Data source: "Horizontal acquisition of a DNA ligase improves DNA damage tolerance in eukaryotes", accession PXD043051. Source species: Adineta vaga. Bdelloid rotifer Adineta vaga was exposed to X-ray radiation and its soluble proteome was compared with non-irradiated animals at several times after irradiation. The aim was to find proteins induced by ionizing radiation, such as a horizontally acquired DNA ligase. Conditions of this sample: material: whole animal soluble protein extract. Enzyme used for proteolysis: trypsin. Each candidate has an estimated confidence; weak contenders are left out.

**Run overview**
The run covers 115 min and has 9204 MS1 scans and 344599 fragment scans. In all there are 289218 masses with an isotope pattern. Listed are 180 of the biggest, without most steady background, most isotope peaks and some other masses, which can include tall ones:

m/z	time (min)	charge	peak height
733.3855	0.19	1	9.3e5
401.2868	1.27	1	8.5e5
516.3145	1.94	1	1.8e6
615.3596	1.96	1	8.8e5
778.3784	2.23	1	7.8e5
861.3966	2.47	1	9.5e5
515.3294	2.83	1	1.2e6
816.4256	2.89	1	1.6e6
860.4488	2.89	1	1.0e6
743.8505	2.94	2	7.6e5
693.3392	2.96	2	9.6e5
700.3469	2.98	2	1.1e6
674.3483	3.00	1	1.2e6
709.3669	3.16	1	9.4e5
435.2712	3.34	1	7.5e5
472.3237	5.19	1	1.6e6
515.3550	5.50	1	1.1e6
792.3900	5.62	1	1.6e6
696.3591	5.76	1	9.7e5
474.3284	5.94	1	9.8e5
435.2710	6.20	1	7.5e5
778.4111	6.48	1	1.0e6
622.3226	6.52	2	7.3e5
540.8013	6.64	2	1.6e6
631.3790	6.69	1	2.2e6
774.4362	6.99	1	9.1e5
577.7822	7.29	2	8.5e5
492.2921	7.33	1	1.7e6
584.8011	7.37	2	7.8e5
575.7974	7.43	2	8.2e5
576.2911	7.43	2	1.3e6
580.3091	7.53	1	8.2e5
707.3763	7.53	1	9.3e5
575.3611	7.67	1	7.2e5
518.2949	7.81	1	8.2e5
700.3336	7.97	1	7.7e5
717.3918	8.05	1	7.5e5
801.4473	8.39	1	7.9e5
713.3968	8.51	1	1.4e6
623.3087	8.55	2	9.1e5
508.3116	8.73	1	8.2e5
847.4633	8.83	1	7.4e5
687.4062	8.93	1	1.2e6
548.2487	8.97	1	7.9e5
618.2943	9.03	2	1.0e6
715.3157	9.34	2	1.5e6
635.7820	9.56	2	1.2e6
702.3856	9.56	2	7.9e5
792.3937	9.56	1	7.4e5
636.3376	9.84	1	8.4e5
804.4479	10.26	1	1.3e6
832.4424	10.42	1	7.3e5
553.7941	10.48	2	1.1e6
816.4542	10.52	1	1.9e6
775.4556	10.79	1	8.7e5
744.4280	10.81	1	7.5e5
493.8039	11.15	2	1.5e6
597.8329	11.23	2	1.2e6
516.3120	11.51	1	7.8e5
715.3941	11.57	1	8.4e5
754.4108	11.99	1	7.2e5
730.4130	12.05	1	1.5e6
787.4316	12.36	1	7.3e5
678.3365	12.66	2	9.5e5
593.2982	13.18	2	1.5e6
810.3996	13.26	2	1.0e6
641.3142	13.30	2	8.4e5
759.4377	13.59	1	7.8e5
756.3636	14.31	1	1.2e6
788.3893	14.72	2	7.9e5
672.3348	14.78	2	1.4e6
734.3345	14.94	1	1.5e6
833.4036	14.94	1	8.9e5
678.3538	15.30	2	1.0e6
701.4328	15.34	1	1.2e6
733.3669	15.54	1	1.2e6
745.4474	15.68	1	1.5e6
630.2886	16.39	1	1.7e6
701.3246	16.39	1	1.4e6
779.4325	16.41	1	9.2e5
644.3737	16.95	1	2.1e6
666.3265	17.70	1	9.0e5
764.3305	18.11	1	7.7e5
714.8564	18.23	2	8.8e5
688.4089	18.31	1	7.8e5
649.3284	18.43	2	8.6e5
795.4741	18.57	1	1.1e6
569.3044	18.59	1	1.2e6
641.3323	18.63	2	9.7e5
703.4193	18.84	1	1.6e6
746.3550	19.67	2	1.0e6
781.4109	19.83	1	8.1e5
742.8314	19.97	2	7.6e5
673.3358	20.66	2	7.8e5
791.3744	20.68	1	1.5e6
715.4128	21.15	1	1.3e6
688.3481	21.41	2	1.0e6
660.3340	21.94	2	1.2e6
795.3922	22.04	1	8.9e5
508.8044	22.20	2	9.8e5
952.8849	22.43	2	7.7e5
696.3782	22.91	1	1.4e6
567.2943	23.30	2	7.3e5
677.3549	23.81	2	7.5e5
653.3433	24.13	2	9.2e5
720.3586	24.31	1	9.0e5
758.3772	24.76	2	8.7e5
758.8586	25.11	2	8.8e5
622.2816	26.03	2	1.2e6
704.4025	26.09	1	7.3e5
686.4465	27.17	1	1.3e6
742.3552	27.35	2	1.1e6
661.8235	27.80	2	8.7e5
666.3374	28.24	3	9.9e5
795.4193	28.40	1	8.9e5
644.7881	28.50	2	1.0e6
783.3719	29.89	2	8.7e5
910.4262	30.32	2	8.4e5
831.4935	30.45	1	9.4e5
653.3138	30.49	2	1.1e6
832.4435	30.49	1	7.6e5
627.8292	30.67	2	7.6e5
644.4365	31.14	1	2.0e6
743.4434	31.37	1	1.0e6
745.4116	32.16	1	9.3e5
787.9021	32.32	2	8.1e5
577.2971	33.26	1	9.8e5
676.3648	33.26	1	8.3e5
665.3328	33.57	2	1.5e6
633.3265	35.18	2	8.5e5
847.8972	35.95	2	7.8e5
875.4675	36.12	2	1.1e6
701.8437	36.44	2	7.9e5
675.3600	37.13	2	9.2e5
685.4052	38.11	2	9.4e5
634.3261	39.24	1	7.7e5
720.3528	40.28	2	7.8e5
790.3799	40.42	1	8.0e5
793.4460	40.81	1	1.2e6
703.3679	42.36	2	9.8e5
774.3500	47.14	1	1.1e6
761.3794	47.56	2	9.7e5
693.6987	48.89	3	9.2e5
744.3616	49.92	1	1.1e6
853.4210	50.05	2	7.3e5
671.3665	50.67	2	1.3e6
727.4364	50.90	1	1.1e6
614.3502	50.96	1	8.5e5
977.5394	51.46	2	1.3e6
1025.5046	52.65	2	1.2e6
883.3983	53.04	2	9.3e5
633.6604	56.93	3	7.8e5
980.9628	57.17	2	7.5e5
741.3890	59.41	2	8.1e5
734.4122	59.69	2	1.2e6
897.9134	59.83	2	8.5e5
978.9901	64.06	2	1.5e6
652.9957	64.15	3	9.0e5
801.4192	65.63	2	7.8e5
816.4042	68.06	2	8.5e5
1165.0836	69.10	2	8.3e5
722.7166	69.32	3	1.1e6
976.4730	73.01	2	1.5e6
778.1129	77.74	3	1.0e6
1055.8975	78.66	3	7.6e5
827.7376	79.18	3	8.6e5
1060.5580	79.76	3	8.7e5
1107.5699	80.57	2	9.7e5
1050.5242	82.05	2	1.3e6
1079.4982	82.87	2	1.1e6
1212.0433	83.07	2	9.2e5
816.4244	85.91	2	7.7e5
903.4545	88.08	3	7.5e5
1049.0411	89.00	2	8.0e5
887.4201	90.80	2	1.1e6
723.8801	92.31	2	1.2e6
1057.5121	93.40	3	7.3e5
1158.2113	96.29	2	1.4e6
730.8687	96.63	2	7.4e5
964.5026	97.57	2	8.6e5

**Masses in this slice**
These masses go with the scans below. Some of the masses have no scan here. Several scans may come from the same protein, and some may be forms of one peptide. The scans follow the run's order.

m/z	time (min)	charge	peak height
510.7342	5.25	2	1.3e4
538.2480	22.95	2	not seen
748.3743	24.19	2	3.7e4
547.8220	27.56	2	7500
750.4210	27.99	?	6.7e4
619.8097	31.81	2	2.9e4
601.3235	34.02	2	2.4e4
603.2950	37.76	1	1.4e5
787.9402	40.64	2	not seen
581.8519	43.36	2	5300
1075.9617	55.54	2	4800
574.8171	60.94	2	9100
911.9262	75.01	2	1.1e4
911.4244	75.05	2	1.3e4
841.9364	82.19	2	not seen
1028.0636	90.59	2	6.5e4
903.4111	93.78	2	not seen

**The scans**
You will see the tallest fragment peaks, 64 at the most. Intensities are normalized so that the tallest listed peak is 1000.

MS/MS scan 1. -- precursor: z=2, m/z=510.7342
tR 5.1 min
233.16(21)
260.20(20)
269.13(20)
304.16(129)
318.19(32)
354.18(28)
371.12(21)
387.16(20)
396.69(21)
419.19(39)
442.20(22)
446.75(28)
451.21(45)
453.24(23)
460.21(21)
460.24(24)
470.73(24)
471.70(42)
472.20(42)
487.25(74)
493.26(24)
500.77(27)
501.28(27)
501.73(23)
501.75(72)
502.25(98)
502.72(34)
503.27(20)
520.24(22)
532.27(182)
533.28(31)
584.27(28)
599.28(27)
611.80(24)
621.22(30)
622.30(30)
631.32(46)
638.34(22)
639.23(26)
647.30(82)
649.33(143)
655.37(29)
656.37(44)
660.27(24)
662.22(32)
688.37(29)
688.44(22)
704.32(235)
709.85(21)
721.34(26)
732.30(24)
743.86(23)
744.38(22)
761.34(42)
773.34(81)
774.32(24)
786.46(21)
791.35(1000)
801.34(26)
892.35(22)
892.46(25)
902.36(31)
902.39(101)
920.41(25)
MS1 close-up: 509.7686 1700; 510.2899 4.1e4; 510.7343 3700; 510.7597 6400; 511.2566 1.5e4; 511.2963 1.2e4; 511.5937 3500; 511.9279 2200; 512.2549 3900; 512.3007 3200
Interpreted peaks: nothing assigned
Best candidate: none found

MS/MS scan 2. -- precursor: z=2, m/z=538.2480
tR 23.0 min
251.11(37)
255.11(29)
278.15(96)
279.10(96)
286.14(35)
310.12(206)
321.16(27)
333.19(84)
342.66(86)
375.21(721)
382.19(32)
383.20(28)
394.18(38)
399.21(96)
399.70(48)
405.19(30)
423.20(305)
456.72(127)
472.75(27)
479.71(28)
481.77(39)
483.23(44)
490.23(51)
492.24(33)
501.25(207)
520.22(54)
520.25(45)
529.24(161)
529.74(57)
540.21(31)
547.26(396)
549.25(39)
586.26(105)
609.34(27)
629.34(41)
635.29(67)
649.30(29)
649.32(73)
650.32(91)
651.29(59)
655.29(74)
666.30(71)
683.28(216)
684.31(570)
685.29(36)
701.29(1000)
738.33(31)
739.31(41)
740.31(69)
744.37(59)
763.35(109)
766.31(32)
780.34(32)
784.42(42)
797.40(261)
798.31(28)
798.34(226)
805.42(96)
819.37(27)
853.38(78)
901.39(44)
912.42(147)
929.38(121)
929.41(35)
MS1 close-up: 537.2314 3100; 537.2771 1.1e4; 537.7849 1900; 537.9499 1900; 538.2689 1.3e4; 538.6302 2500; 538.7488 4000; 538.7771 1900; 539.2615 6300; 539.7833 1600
Interpreted peaks:
| m/z | ion |
|---|---|
| 278.15 | y2 |
| 375.21 | y3 |
| 490.23 | y4 |
| 547.26 | y5 |
| 684.31 | y6 |
| 342.66 | y6 2+ |
| 797.40 | y7 |
| 399.21 | y7 2+ |
| 912.42 | y8 |
| 456.72 | y8 2+ |
| 279.10 | b2 |
| 529.24 | b4 |
| 586.26 | b5 |
| 701.29 | b6 |
| 798.34 | b7 |
| 929.38 | b8 |
| 666.30 | y6-H2O |
| 683.28 | b6-H2O |
| 780.34 | b7-H2O |
| 251.11 | a2 |
| 501.25 | a4 |
| 901.39 | a8 |
| 529.74 | precursor-NH3 2+ |
| 310.12 | internal HGD |
| 423.20 | internal DLHG |
Best candidate: YDLHGDPMK
How sure: 0.99
From: Uncharacterized protein (EDS130_LOCUS11197, A0A814BG50, Adineta ricciae)

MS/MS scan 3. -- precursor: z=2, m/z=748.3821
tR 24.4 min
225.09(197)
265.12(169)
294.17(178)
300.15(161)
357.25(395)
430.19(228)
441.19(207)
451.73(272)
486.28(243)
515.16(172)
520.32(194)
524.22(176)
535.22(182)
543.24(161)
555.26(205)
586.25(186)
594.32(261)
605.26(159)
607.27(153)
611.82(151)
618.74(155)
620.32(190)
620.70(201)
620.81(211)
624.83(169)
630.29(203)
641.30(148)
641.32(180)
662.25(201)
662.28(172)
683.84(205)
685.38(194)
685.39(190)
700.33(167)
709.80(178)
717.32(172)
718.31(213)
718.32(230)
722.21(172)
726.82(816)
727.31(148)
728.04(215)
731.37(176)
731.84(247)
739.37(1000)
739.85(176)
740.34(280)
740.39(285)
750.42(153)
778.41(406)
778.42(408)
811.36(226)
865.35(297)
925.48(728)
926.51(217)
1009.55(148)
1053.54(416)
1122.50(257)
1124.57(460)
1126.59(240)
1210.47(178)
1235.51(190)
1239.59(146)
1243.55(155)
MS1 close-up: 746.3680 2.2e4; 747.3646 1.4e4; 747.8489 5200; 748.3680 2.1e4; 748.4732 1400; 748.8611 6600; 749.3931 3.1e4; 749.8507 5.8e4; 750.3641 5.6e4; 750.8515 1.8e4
Interpreted peaks:
| m/z | ion |
|---|---|
| 357.25 | y3 |
| 520.32 | y4 |
| 778.41 | y7 |
| 925.48 | y8 |
| 1053.54 | y9 |
| 1124.57 | y10 |
| 700.33 | b6-H2O |
| 1122.50 | b10-NH3 |
| 739.37 | precursor-H2O 2+ |
Best candidate: EKNAQFGSNYPIK
How sure: 0.99
From: Uncharacterized protein (EDS130_LOCUS11197, A0A814BG50, Adineta ricciae)

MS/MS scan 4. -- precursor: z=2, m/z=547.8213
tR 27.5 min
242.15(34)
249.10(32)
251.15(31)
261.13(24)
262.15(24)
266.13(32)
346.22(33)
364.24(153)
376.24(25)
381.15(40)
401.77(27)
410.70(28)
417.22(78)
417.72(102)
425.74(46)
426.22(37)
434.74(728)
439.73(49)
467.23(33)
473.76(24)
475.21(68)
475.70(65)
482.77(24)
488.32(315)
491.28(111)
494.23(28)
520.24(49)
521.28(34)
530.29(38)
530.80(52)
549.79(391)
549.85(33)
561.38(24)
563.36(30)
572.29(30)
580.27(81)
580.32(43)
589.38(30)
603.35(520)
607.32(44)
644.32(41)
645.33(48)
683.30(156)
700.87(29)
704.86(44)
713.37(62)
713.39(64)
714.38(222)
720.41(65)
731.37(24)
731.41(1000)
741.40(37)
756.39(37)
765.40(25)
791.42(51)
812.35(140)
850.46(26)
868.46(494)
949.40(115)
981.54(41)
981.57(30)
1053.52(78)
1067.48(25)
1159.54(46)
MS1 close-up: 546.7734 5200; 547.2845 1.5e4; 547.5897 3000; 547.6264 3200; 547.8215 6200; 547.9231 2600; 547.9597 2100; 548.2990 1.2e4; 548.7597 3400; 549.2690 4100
Interpreted peaks:
| m/z | ion |
|---|---|
| 262.15 | y2 |
| 488.32 | y4 |
| 603.35 | y5 |
| 731.41 | y6 |
| 868.46 | y7 |
| 434.74 | y7 2+ |
| 981.54 | y8 |
| 491.28 | y8 2+ |
| 364.24 | b3 |
| 607.32 | b5 |
| 720.41 | b6 |
| 713.39 | y6-H2O |
| 714.38 | y6-NH3 |
| 850.46 | y7-H2O |
| 425.74 | y7-H2O 2+ |
| 426.22 | y7-NH3 2+ |
| 482.77 | y8-NH3 2+ |
| 346.22 | b3-H2O |
| 251.15 | internal LH |
| 266.13 | internal HQ |
| 381.15 | internal HQD |
Best candidate: LLHQDLISR
How sure: 0.99
From: Protein SDA1 (EDS130_LOCUS18830, A0A814A593, Adineta ricciae)

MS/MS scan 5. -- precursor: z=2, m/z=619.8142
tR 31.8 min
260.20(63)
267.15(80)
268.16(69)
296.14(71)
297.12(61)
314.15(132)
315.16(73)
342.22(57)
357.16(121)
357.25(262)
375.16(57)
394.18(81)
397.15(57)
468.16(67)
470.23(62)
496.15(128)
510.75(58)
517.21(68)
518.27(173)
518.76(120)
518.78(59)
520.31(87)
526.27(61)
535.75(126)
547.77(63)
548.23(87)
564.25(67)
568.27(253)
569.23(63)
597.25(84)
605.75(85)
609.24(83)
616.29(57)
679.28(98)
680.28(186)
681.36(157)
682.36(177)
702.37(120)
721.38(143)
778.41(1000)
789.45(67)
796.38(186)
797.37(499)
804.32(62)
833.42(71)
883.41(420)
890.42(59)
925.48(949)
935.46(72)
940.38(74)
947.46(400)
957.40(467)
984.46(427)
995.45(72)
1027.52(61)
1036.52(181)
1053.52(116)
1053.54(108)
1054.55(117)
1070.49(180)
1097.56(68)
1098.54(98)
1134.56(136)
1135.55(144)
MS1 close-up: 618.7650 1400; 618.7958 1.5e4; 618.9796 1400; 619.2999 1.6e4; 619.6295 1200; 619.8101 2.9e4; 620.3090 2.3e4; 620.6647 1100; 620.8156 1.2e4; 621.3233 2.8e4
Against scan 3, this peptide measures about 257.14 Da lighter. The peaks in common include that scan's y3, y4, y7, y8 and y9.
Interpreted peaks:
| m/z | ion |
|---|---|
| 260.20 | y2 |
| 357.25 | y3 |
| 520.31 | y4 |
| 721.38 | y6 |
| 778.41 | y7 |
| 925.48 | y8 |
| 1053.54 | y9 |
| 314.15 | b3 |
| 1036.52 | y9-NH3 |
| 518.27 | y9-H2O 2+ |
| 518.76 | y9-NH3 2+ |
| 296.14 | b3-H2O |
| 297.12 | b3-NH3 |
| 375.16 | internal NYP |
| 1054.55 | y9 isotope |
Best candidate: NAQFGSNYPIK
How sure: 0.99
From: Uncharacterized protein (EDS130_LOCUS11197, A0A814BG50, Adineta ricciae)

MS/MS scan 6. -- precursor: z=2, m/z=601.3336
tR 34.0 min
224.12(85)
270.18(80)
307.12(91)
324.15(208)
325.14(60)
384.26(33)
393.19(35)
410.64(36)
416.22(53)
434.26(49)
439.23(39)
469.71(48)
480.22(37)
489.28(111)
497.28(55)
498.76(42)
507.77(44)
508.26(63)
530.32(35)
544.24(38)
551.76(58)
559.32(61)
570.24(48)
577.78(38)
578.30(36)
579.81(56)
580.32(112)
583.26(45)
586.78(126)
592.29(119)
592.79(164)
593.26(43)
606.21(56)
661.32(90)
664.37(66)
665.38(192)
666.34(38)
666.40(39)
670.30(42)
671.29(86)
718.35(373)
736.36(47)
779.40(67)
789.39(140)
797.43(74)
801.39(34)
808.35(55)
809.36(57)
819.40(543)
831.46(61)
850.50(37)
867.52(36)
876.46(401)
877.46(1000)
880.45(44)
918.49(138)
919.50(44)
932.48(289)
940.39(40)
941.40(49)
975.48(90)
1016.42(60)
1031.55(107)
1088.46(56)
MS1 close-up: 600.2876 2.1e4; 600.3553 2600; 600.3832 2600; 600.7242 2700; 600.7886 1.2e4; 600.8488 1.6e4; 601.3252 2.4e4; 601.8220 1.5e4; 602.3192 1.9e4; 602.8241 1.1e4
Interpreted peaks:
| m/z | ion |
|---|---|
| 489.28 | y5 |
| 661.32 | y7 |
| 718.35 | y8 |
| 819.40 | y9 |
| 932.48 | y10 |
| 1031.55 | y11 |
| 270.18 | b3 |
| 801.39 | y9-H2O |
| 507.77 | y11-NH3 2+ |
Best candidate: VAVITGGDSGIGR
How sure: 0.99
From: Uncharacterized protein (EDS130_LOCUS11197, A0A814BG50, Adineta ricciae)

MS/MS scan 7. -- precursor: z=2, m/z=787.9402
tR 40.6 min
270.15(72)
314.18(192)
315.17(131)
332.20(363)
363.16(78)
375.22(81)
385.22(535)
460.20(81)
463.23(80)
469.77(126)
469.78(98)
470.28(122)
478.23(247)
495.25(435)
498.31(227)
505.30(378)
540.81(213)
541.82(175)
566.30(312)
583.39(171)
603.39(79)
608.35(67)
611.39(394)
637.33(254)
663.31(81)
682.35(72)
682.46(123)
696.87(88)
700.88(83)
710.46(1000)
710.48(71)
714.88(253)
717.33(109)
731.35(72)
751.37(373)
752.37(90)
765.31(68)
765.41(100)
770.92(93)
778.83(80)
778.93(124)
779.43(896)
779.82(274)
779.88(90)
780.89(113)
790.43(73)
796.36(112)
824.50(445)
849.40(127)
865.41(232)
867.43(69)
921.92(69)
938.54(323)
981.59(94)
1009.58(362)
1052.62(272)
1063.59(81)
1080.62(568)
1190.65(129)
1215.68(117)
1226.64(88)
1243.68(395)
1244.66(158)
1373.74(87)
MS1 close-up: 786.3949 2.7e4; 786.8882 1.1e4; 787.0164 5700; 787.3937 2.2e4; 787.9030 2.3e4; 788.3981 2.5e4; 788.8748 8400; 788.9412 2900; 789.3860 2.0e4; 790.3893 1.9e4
Interpreted peaks:
| m/z | ion |
|---|---|
| 332.20 | y3 |
| 495.25 | y4 |
| 566.30 | y5 |
| 637.33 | y6 |
| 751.37 | y7 |
| 865.41 | y8 |
| 1190.65 | y11 |
| 385.22 | b3 |
| 498.31 | b4 |
| 611.39 | b5 |
| 710.46 | b6 |
| 824.50 | b7 |
| 938.54 | b8 |
| 469.77 | b8 2+ |
| 1009.58 | b9 |
| 505.30 | b9 2+ |
| 1080.62 | b10 |
| 540.81 | b10 2+ |
| 1243.68 | b11 |
| 714.88 | b13 2+ |
| 314.18 | y3-H2O |
| 315.17 | y3-NH3 |
| 478.23 | y4-NH3 |
| 700.88 | y13-H2O 2+ |
| 1063.59 | b10-NH3 |
| 1226.64 | b11-NH3 |
| 583.39 | a5 |
| 682.46 | a6 |
| 981.59 | a9 |
| 1052.62 | a10 |
| 1215.68 | a11 |
| 778.93 | precursor-H2O 2+ |
| 779.43 | precursor-NH3 2+ |
| 363.16 | internal AYQ |
Best candidate: RIDILVNNAAYQGK
How sure: 0.99
From: Uncharacterized protein (EDS130_LOCUS11197, A0A814BG50, Adineta ricciae)

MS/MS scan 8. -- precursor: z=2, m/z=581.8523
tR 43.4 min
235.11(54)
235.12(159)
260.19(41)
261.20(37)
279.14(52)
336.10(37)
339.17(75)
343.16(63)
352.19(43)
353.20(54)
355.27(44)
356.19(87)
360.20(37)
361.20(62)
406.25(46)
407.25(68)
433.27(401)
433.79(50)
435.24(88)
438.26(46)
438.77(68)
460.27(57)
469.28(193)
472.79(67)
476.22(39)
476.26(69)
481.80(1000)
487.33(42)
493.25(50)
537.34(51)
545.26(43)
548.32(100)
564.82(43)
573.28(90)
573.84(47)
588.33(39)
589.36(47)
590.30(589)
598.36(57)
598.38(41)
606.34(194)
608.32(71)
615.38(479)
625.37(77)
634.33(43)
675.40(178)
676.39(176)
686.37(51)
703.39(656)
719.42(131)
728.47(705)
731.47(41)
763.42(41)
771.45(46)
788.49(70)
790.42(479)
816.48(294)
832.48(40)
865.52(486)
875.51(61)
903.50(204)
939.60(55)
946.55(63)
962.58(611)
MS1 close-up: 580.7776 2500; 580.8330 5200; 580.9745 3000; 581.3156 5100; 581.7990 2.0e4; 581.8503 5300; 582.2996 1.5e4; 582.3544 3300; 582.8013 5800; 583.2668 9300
Interpreted peaks:
| m/z | ion |
|---|---|
| 260.19 | y2 |
| 487.33 | y4 |
| 615.38 | y5 |
| 728.47 | y6 |
| 865.52 | y7 |
| 433.27 | y7 2+ |
| 962.58 | y8 |
| 481.80 | y8 2+ |
| 435.24 | b4 |
| 548.32 | b5 |
| 676.39 | b6 |
| 790.42 | b7 |
| 903.50 | b8 |
| 355.27 | y3-H2O |
| 598.36 | y5-NH3 |
| 875.51 | a8 |
| 235.12 | internal PH |
| 356.19 | internal LQN |
| 469.28 | internal LQNL |
| 476.26 | internal PHLQ |
| 493.25 | internal HLQN |
| 590.30 | internal PHLQN |
| 703.39 | internal PHLQNL |
Best candidate: SLPHLQNLIK
How sure: 0.99
From: Protein SDA1 (EDS130_LOCUS18830, A0A814A593, Adineta ricciae)

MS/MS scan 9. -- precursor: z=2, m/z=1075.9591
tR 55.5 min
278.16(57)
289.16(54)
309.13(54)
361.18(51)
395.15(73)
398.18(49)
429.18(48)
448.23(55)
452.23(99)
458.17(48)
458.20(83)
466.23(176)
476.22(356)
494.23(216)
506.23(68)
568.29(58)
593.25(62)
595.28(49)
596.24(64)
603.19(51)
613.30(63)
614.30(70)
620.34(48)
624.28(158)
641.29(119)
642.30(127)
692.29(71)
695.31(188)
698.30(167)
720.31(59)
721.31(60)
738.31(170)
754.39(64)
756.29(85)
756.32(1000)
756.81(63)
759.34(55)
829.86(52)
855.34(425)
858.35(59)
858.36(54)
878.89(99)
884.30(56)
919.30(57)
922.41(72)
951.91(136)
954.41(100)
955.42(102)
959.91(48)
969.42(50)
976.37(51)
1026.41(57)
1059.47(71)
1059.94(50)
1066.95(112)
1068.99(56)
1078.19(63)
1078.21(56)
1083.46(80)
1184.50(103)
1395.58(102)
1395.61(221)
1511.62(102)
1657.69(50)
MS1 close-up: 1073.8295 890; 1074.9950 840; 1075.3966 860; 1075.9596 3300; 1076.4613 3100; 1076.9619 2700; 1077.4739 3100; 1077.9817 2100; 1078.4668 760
Interpreted peaks: nothing assigned
Best candidate: unassigned

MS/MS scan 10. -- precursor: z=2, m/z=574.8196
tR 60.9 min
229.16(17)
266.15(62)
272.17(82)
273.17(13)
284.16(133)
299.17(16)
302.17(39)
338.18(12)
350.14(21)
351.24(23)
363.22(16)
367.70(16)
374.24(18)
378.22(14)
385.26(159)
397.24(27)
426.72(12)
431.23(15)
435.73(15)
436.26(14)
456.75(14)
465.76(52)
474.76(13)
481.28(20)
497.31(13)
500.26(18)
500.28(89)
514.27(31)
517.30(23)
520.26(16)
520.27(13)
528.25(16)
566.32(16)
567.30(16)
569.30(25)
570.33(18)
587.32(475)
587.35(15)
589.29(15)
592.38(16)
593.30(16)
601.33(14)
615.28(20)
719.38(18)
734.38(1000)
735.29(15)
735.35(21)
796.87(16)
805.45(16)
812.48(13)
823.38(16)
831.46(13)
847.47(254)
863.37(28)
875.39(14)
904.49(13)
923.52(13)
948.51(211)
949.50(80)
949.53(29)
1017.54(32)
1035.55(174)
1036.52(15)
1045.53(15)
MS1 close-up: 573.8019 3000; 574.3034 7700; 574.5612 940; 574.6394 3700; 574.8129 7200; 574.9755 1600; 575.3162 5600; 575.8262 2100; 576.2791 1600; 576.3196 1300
Interpreted peaks:
| m/z | ion |
|---|---|
| 272.17 | y2 |
| 385.26 | y3 |
| 500.28 | y4 |
| 587.32 | y5 |
| 734.38 | y6 |
| 367.70 | y6 2+ |
| 847.47 | y7 |
| 948.51 | y8 |
| 474.76 | y8 2+ |
| 1035.55 | y9 |
| 302.17 | b3 |
| 569.30 | y5-H2O |
| 465.76 | y8-H2O 2+ |
| 1017.54 | y9-H2O |
| 284.16 | b3-H2O |
| 397.24 | b4-H2O |
| 350.14 | internal FSD |
Best candidate: LSTLFSDIPR
How sure: 0.99
From: Uncharacterized protein (EDS130_LOCUS23765, A0A814UAU6, Adineta ricciae)

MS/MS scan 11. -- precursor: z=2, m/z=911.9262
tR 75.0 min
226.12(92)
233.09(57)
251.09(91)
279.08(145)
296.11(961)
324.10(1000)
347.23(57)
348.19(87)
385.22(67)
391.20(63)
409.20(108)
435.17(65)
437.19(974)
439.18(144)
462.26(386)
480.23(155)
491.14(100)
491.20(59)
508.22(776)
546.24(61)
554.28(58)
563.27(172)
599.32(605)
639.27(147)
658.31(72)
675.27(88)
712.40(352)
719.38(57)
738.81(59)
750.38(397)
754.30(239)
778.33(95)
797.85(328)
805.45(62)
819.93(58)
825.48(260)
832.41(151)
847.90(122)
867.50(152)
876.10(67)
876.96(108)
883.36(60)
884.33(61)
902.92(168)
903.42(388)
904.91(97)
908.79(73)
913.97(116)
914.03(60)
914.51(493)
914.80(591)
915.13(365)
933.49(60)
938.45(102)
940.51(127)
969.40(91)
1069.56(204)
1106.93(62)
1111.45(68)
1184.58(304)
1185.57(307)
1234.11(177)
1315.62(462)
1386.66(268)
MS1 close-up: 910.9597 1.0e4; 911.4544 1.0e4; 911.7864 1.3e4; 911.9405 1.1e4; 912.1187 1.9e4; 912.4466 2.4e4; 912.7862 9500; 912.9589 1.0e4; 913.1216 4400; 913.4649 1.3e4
Interpreted peaks:
| m/z | ion |
|---|---|
| 347.23 | y3 |
| 462.26 | y4 |
| 599.32 | y5 |
| 712.40 | y6 |
| 825.48 | y7 |
| 940.51 | y8 |
| 1069.56 | y9 |
| 1184.58 | y10 |
| 1315.62 | y11 |
| 658.31 | y11 2+ |
| 1386.66 | y12 |
| 750.38 | y13 2+ |
| 324.10 | b2 |
| 437.19 | b3 |
| 508.22 | b4 |
| 639.27 | b5 |
| 754.30 | b6 |
| 1111.45 | b9 |
| 738.81 | b12 2+ |
| 296.11 | a2 |
| 480.23 | a4 |
| 902.92 | precursor-H2O 2+ |
| 903.42 | precursor-NH3 2+ |
| 348.19 | internal YLA |
Best candidate: C(cam)YLAMDEDLLHDLSK
How sure: 0.99
From: Protein SDA1 (EDS130_LOCUS18830, A0A814A593, Adineta ricciae)

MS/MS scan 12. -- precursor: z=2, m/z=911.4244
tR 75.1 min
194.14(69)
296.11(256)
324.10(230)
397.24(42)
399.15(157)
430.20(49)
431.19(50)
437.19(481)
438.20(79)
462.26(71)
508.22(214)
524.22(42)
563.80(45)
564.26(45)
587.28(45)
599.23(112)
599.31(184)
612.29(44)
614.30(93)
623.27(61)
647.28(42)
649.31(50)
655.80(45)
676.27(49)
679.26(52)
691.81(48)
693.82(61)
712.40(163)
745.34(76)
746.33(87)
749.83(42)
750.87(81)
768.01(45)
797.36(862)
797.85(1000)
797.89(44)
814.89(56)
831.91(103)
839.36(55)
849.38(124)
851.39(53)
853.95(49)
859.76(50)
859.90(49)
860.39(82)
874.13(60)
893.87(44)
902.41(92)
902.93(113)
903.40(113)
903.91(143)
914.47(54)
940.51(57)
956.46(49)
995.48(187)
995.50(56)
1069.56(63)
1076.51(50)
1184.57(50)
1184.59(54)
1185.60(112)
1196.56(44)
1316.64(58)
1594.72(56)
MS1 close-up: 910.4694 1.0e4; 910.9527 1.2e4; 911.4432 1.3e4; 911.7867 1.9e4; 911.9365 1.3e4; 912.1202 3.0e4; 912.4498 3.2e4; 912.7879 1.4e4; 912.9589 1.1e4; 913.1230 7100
Interpreted peaks:
| m/z | ion |
|---|---|
| 462.26 | y4 |
| 599.31 | y5 |
| 712.40 | y6 |
| 940.51 | y8 |
| 324.10 | b2 |
| 437.19 | b3 |
| 508.22 | b4 |
| 649.31 | y11-NH3 2+ |
| 296.11 | a2 |
| 902.41 | precursor-H2O 2+ |
| 902.93 | precursor-NH3 2+ |
| 431.19 | internal LAMD |
Best candidate: C(cam)YLAMDQDLLHDLSK
How sure: 0.90
From: a variant or close relative of Protein SDA1 (EDS130_LOCUS18830, A0A814A593, Adineta ricciae)

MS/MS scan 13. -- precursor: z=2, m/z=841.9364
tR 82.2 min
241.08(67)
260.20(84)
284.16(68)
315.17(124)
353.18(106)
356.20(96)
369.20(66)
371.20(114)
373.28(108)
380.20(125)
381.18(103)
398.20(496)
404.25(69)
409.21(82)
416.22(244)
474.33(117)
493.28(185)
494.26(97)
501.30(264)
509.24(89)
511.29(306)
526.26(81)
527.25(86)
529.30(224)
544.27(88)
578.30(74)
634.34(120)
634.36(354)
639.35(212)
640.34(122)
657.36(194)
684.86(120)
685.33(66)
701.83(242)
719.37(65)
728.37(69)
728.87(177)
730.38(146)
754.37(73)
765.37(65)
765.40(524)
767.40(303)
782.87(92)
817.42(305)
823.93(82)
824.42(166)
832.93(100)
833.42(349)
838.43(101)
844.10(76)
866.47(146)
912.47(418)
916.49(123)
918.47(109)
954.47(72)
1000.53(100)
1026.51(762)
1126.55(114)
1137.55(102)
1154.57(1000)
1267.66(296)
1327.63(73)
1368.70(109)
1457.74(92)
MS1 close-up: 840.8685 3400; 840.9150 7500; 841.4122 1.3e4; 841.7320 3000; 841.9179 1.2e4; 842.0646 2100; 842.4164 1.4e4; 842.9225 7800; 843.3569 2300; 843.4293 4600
Interpreted peaks:
| m/z | ion |
|---|---|
| 260.20 | y2 |
| 373.28 | y3 |
| 474.33 | y4 |
| 634.36 | y5 |
| 765.40 | y6 |
| 912.47 | y7 |
| 1026.51 | y8 |
| 1154.57 | y9 |
| 1267.66 | y10 |
| 634.34 | y10 2+ |
| 1368.70 | y11 |
| 684.86 | y11 2+ |
| 728.37 | y12 2+ |
| 315.17 | b3 |
| 416.22 | b4 |
| 529.30 | b5 |
| 657.36 | b6 |
| 918.47 | b8 |
| 1137.55 | y9-NH3 |
| 719.37 | y12-H2O 2+ |
| 398.20 | b4-H2O |
| 511.29 | b5-H2O |
| 639.35 | b6-H2O |
| 640.34 | b6-NH3 |
| 754.37 | b7-NH3 |
| 501.30 | a5 |
| 832.93 | precursor-H2O 2+ |
| 833.42 | precursor-NH3 2+ |
| 356.20 | internal LQN |
Best candidate: LNSTLQNFMC(cam)TIIK
How sure: 0.99
From: Protein SDA1 (EDS130_LOCUS18830, A0A814A593, Adineta ricciae)

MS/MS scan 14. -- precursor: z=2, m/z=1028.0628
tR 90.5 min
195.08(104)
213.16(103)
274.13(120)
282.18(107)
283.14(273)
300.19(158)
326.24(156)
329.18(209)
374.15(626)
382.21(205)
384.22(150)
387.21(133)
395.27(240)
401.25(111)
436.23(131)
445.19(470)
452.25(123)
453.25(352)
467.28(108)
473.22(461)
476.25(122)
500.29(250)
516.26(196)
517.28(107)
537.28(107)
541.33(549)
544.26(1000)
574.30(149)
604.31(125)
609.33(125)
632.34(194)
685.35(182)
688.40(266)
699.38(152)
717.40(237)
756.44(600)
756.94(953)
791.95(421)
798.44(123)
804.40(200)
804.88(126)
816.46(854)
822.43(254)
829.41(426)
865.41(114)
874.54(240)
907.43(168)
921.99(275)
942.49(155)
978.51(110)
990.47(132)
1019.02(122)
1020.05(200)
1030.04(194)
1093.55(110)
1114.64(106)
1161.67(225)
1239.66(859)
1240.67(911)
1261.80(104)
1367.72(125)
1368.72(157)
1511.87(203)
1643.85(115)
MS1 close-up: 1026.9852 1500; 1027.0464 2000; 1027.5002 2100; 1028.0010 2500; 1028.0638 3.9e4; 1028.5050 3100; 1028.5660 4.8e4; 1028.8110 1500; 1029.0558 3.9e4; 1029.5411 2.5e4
Interpreted peaks:
| m/z | ion |
|---|---|
| 452.25 | y4 |
| 874.54 | y8 |
| 1161.67 | y10 |
| 1511.87 | y14 |
| 756.44 | y14 2+ |
| 791.95 | y15 2+ |
| 374.15 | b3 |
| 473.22 | b4 |
| 544.26 | b5 |
| 516.26 | a5 |
| 326.24 | internal LVI |
| 387.21 | internal VWT |
| 445.19 | internal NC(cam)VA |
| 537.28 | internal PGPVW |
| 756.94 | y14 2+ isotope |
Best candidate: VNC(cam)VAPGPVWTPLVIASFK
How sure: 0.90
From: Uncharacterized protein (EDS130_LOCUS11197, A0A814BG50, Adineta ricciae)

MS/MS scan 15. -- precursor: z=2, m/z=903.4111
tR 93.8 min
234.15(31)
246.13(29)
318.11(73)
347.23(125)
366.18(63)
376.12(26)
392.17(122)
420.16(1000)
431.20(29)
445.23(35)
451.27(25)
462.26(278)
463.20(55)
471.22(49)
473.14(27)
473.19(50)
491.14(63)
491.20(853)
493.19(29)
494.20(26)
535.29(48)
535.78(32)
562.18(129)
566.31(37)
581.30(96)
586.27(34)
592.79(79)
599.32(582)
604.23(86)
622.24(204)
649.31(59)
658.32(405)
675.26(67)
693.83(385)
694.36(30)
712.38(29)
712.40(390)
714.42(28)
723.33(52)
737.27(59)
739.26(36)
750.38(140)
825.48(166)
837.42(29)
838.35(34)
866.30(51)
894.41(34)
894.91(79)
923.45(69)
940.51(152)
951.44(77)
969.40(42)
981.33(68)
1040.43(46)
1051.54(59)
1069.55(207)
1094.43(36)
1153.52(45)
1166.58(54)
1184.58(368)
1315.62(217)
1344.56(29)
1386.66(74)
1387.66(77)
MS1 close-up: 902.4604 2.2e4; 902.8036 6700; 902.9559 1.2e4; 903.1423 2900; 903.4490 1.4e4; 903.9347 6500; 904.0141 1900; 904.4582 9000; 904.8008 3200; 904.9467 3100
Compared with scan 11, the neutral mass is about 17.03 Da lighter. Recurring here: scan 11's y7, y8, y9, y10, y11, y11 2+, y12 and y13 2+. Moved by the same mass: scan 11's b3 to 420.16, b4 to 491.20, b5 to 622.24, b6 to 737.27, b9 to 1094.43.
Interpreted peaks:
| m/z | ion |
|---|---|
| 234.15 | y2 |
| 347.23 | y3 |
| 462.26 | y4 |
| 599.32 | y5 |
| 712.40 | y6 |
| 825.48 | y7 |
| 940.51 | y8 |
| 1069.55 | y9 |
| 535.29 | y9 2+ |
| 1184.58 | y10 |
| 592.79 | y10 2+ |
| 1315.62 | y11 |
| 658.32 | y11 2+ |
| 1386.66 | y12 |
| 693.83 | y12 2+ |
| 750.38 | y13 2+ |
| 420.16 | b3 |
| 491.20 | b4 |
| 622.24 | b5 |
| 737.27 | b6 |
| 866.30 | b7 |
| 981.33 | b8 |
| 1094.43 | b9 |
| 1344.56 | b11 |
| 445.23 | y4-NH3 |
| 581.30 | y5-H2O |
| 1051.54 | y9-H2O |
| 1166.58 | y10-H2O |
| 649.31 | y11-H2O 2+ |
| 473.19 | b4-H2O |
| 604.23 | b5-H2O |
| 392.17 | a3 |
| 463.20 | a4 |
| 894.41 | precursor-H2O 2+ |
| 894.91 | precursor-NH3 2+ |
| 318.11 | internal AMD |
| 366.18 | internal LHD |
| 376.12 | internal MDE |
| 431.20 | internal LAMD |
| 491.14 | internal MDED |
| 1387.66 | y12 isotope |
Best candidate: C(pyrocam)YLAMDEDLLHDLSK
How sure: 0.75
From: Protein SDA1 (EDS130_LOCUS18830, A0A814A593, Adineta ricciae), if the peptide is right

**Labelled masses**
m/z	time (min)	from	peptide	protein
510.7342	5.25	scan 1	unlabelled	-
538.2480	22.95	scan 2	YDLHGDPMK	Uncharacterized protein (A0A814BG50)
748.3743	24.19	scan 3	EKNAQFGSNYPIK	Uncharacterized protein (A0A814BG50)
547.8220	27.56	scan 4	LLHQDLISR	Protein SDA1 (A0A814A593)
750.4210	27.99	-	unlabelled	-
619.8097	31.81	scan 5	NAQFGSNYPIK	Uncharacterized protein (A0A814BG50)
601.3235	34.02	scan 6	VAVITGGDSGIGR	Uncharacterized protein (A0A814BG50)
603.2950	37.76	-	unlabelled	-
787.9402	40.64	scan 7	RIDILVNNAAYQGK	Uncharacterized protein (A0A814BG50)
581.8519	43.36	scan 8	SLPHLQNLIK	Protein SDA1 (A0A814A593)
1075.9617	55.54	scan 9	unlabelled	-
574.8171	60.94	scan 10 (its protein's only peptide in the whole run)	LSTLFSDIPR	Uncharacterized protein (A0A814UAU6) (rests on one peptide)
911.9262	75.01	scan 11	C(cam)YLAMDEDLLHDLSK	Protein SDA1 (A0A814A593)
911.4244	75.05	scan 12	C(cam)YLAMDQDLLHDLSK	a variant or close relative of Protein SDA1 (A0A814A593)
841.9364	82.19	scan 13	LNSTLQNFMC(cam)TIIK	Protein SDA1 (A0A814A593)
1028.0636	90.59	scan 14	VNC(cam)VAPGPVWTPLVIASFK	Uncharacterized protein (A0A814BG50)
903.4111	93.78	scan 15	C(pyrocam)YLAMDEDLLHDLSK (uncertain)	Protein SDA1 (A0A814A593), if the peptide is right

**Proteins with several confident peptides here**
- Scans 2, 3, 5, 6, 7 and 14: 6 peptides of Uncharacterized protein (EDS130_LOCUS11197, A0A814BG50, Adineta ricciae). These scans cover residues 4-12, 54-66, 130-143, 227-245 and 247-259 of its 297 residues.
- Scans 4, 8, 11, 12 and 13: 5 peptides of Protein SDA1 (EDS130_LOCUS18830, A0A814A593, Adineta ricciae) or of its close relatives. Scan 15 may belong here too.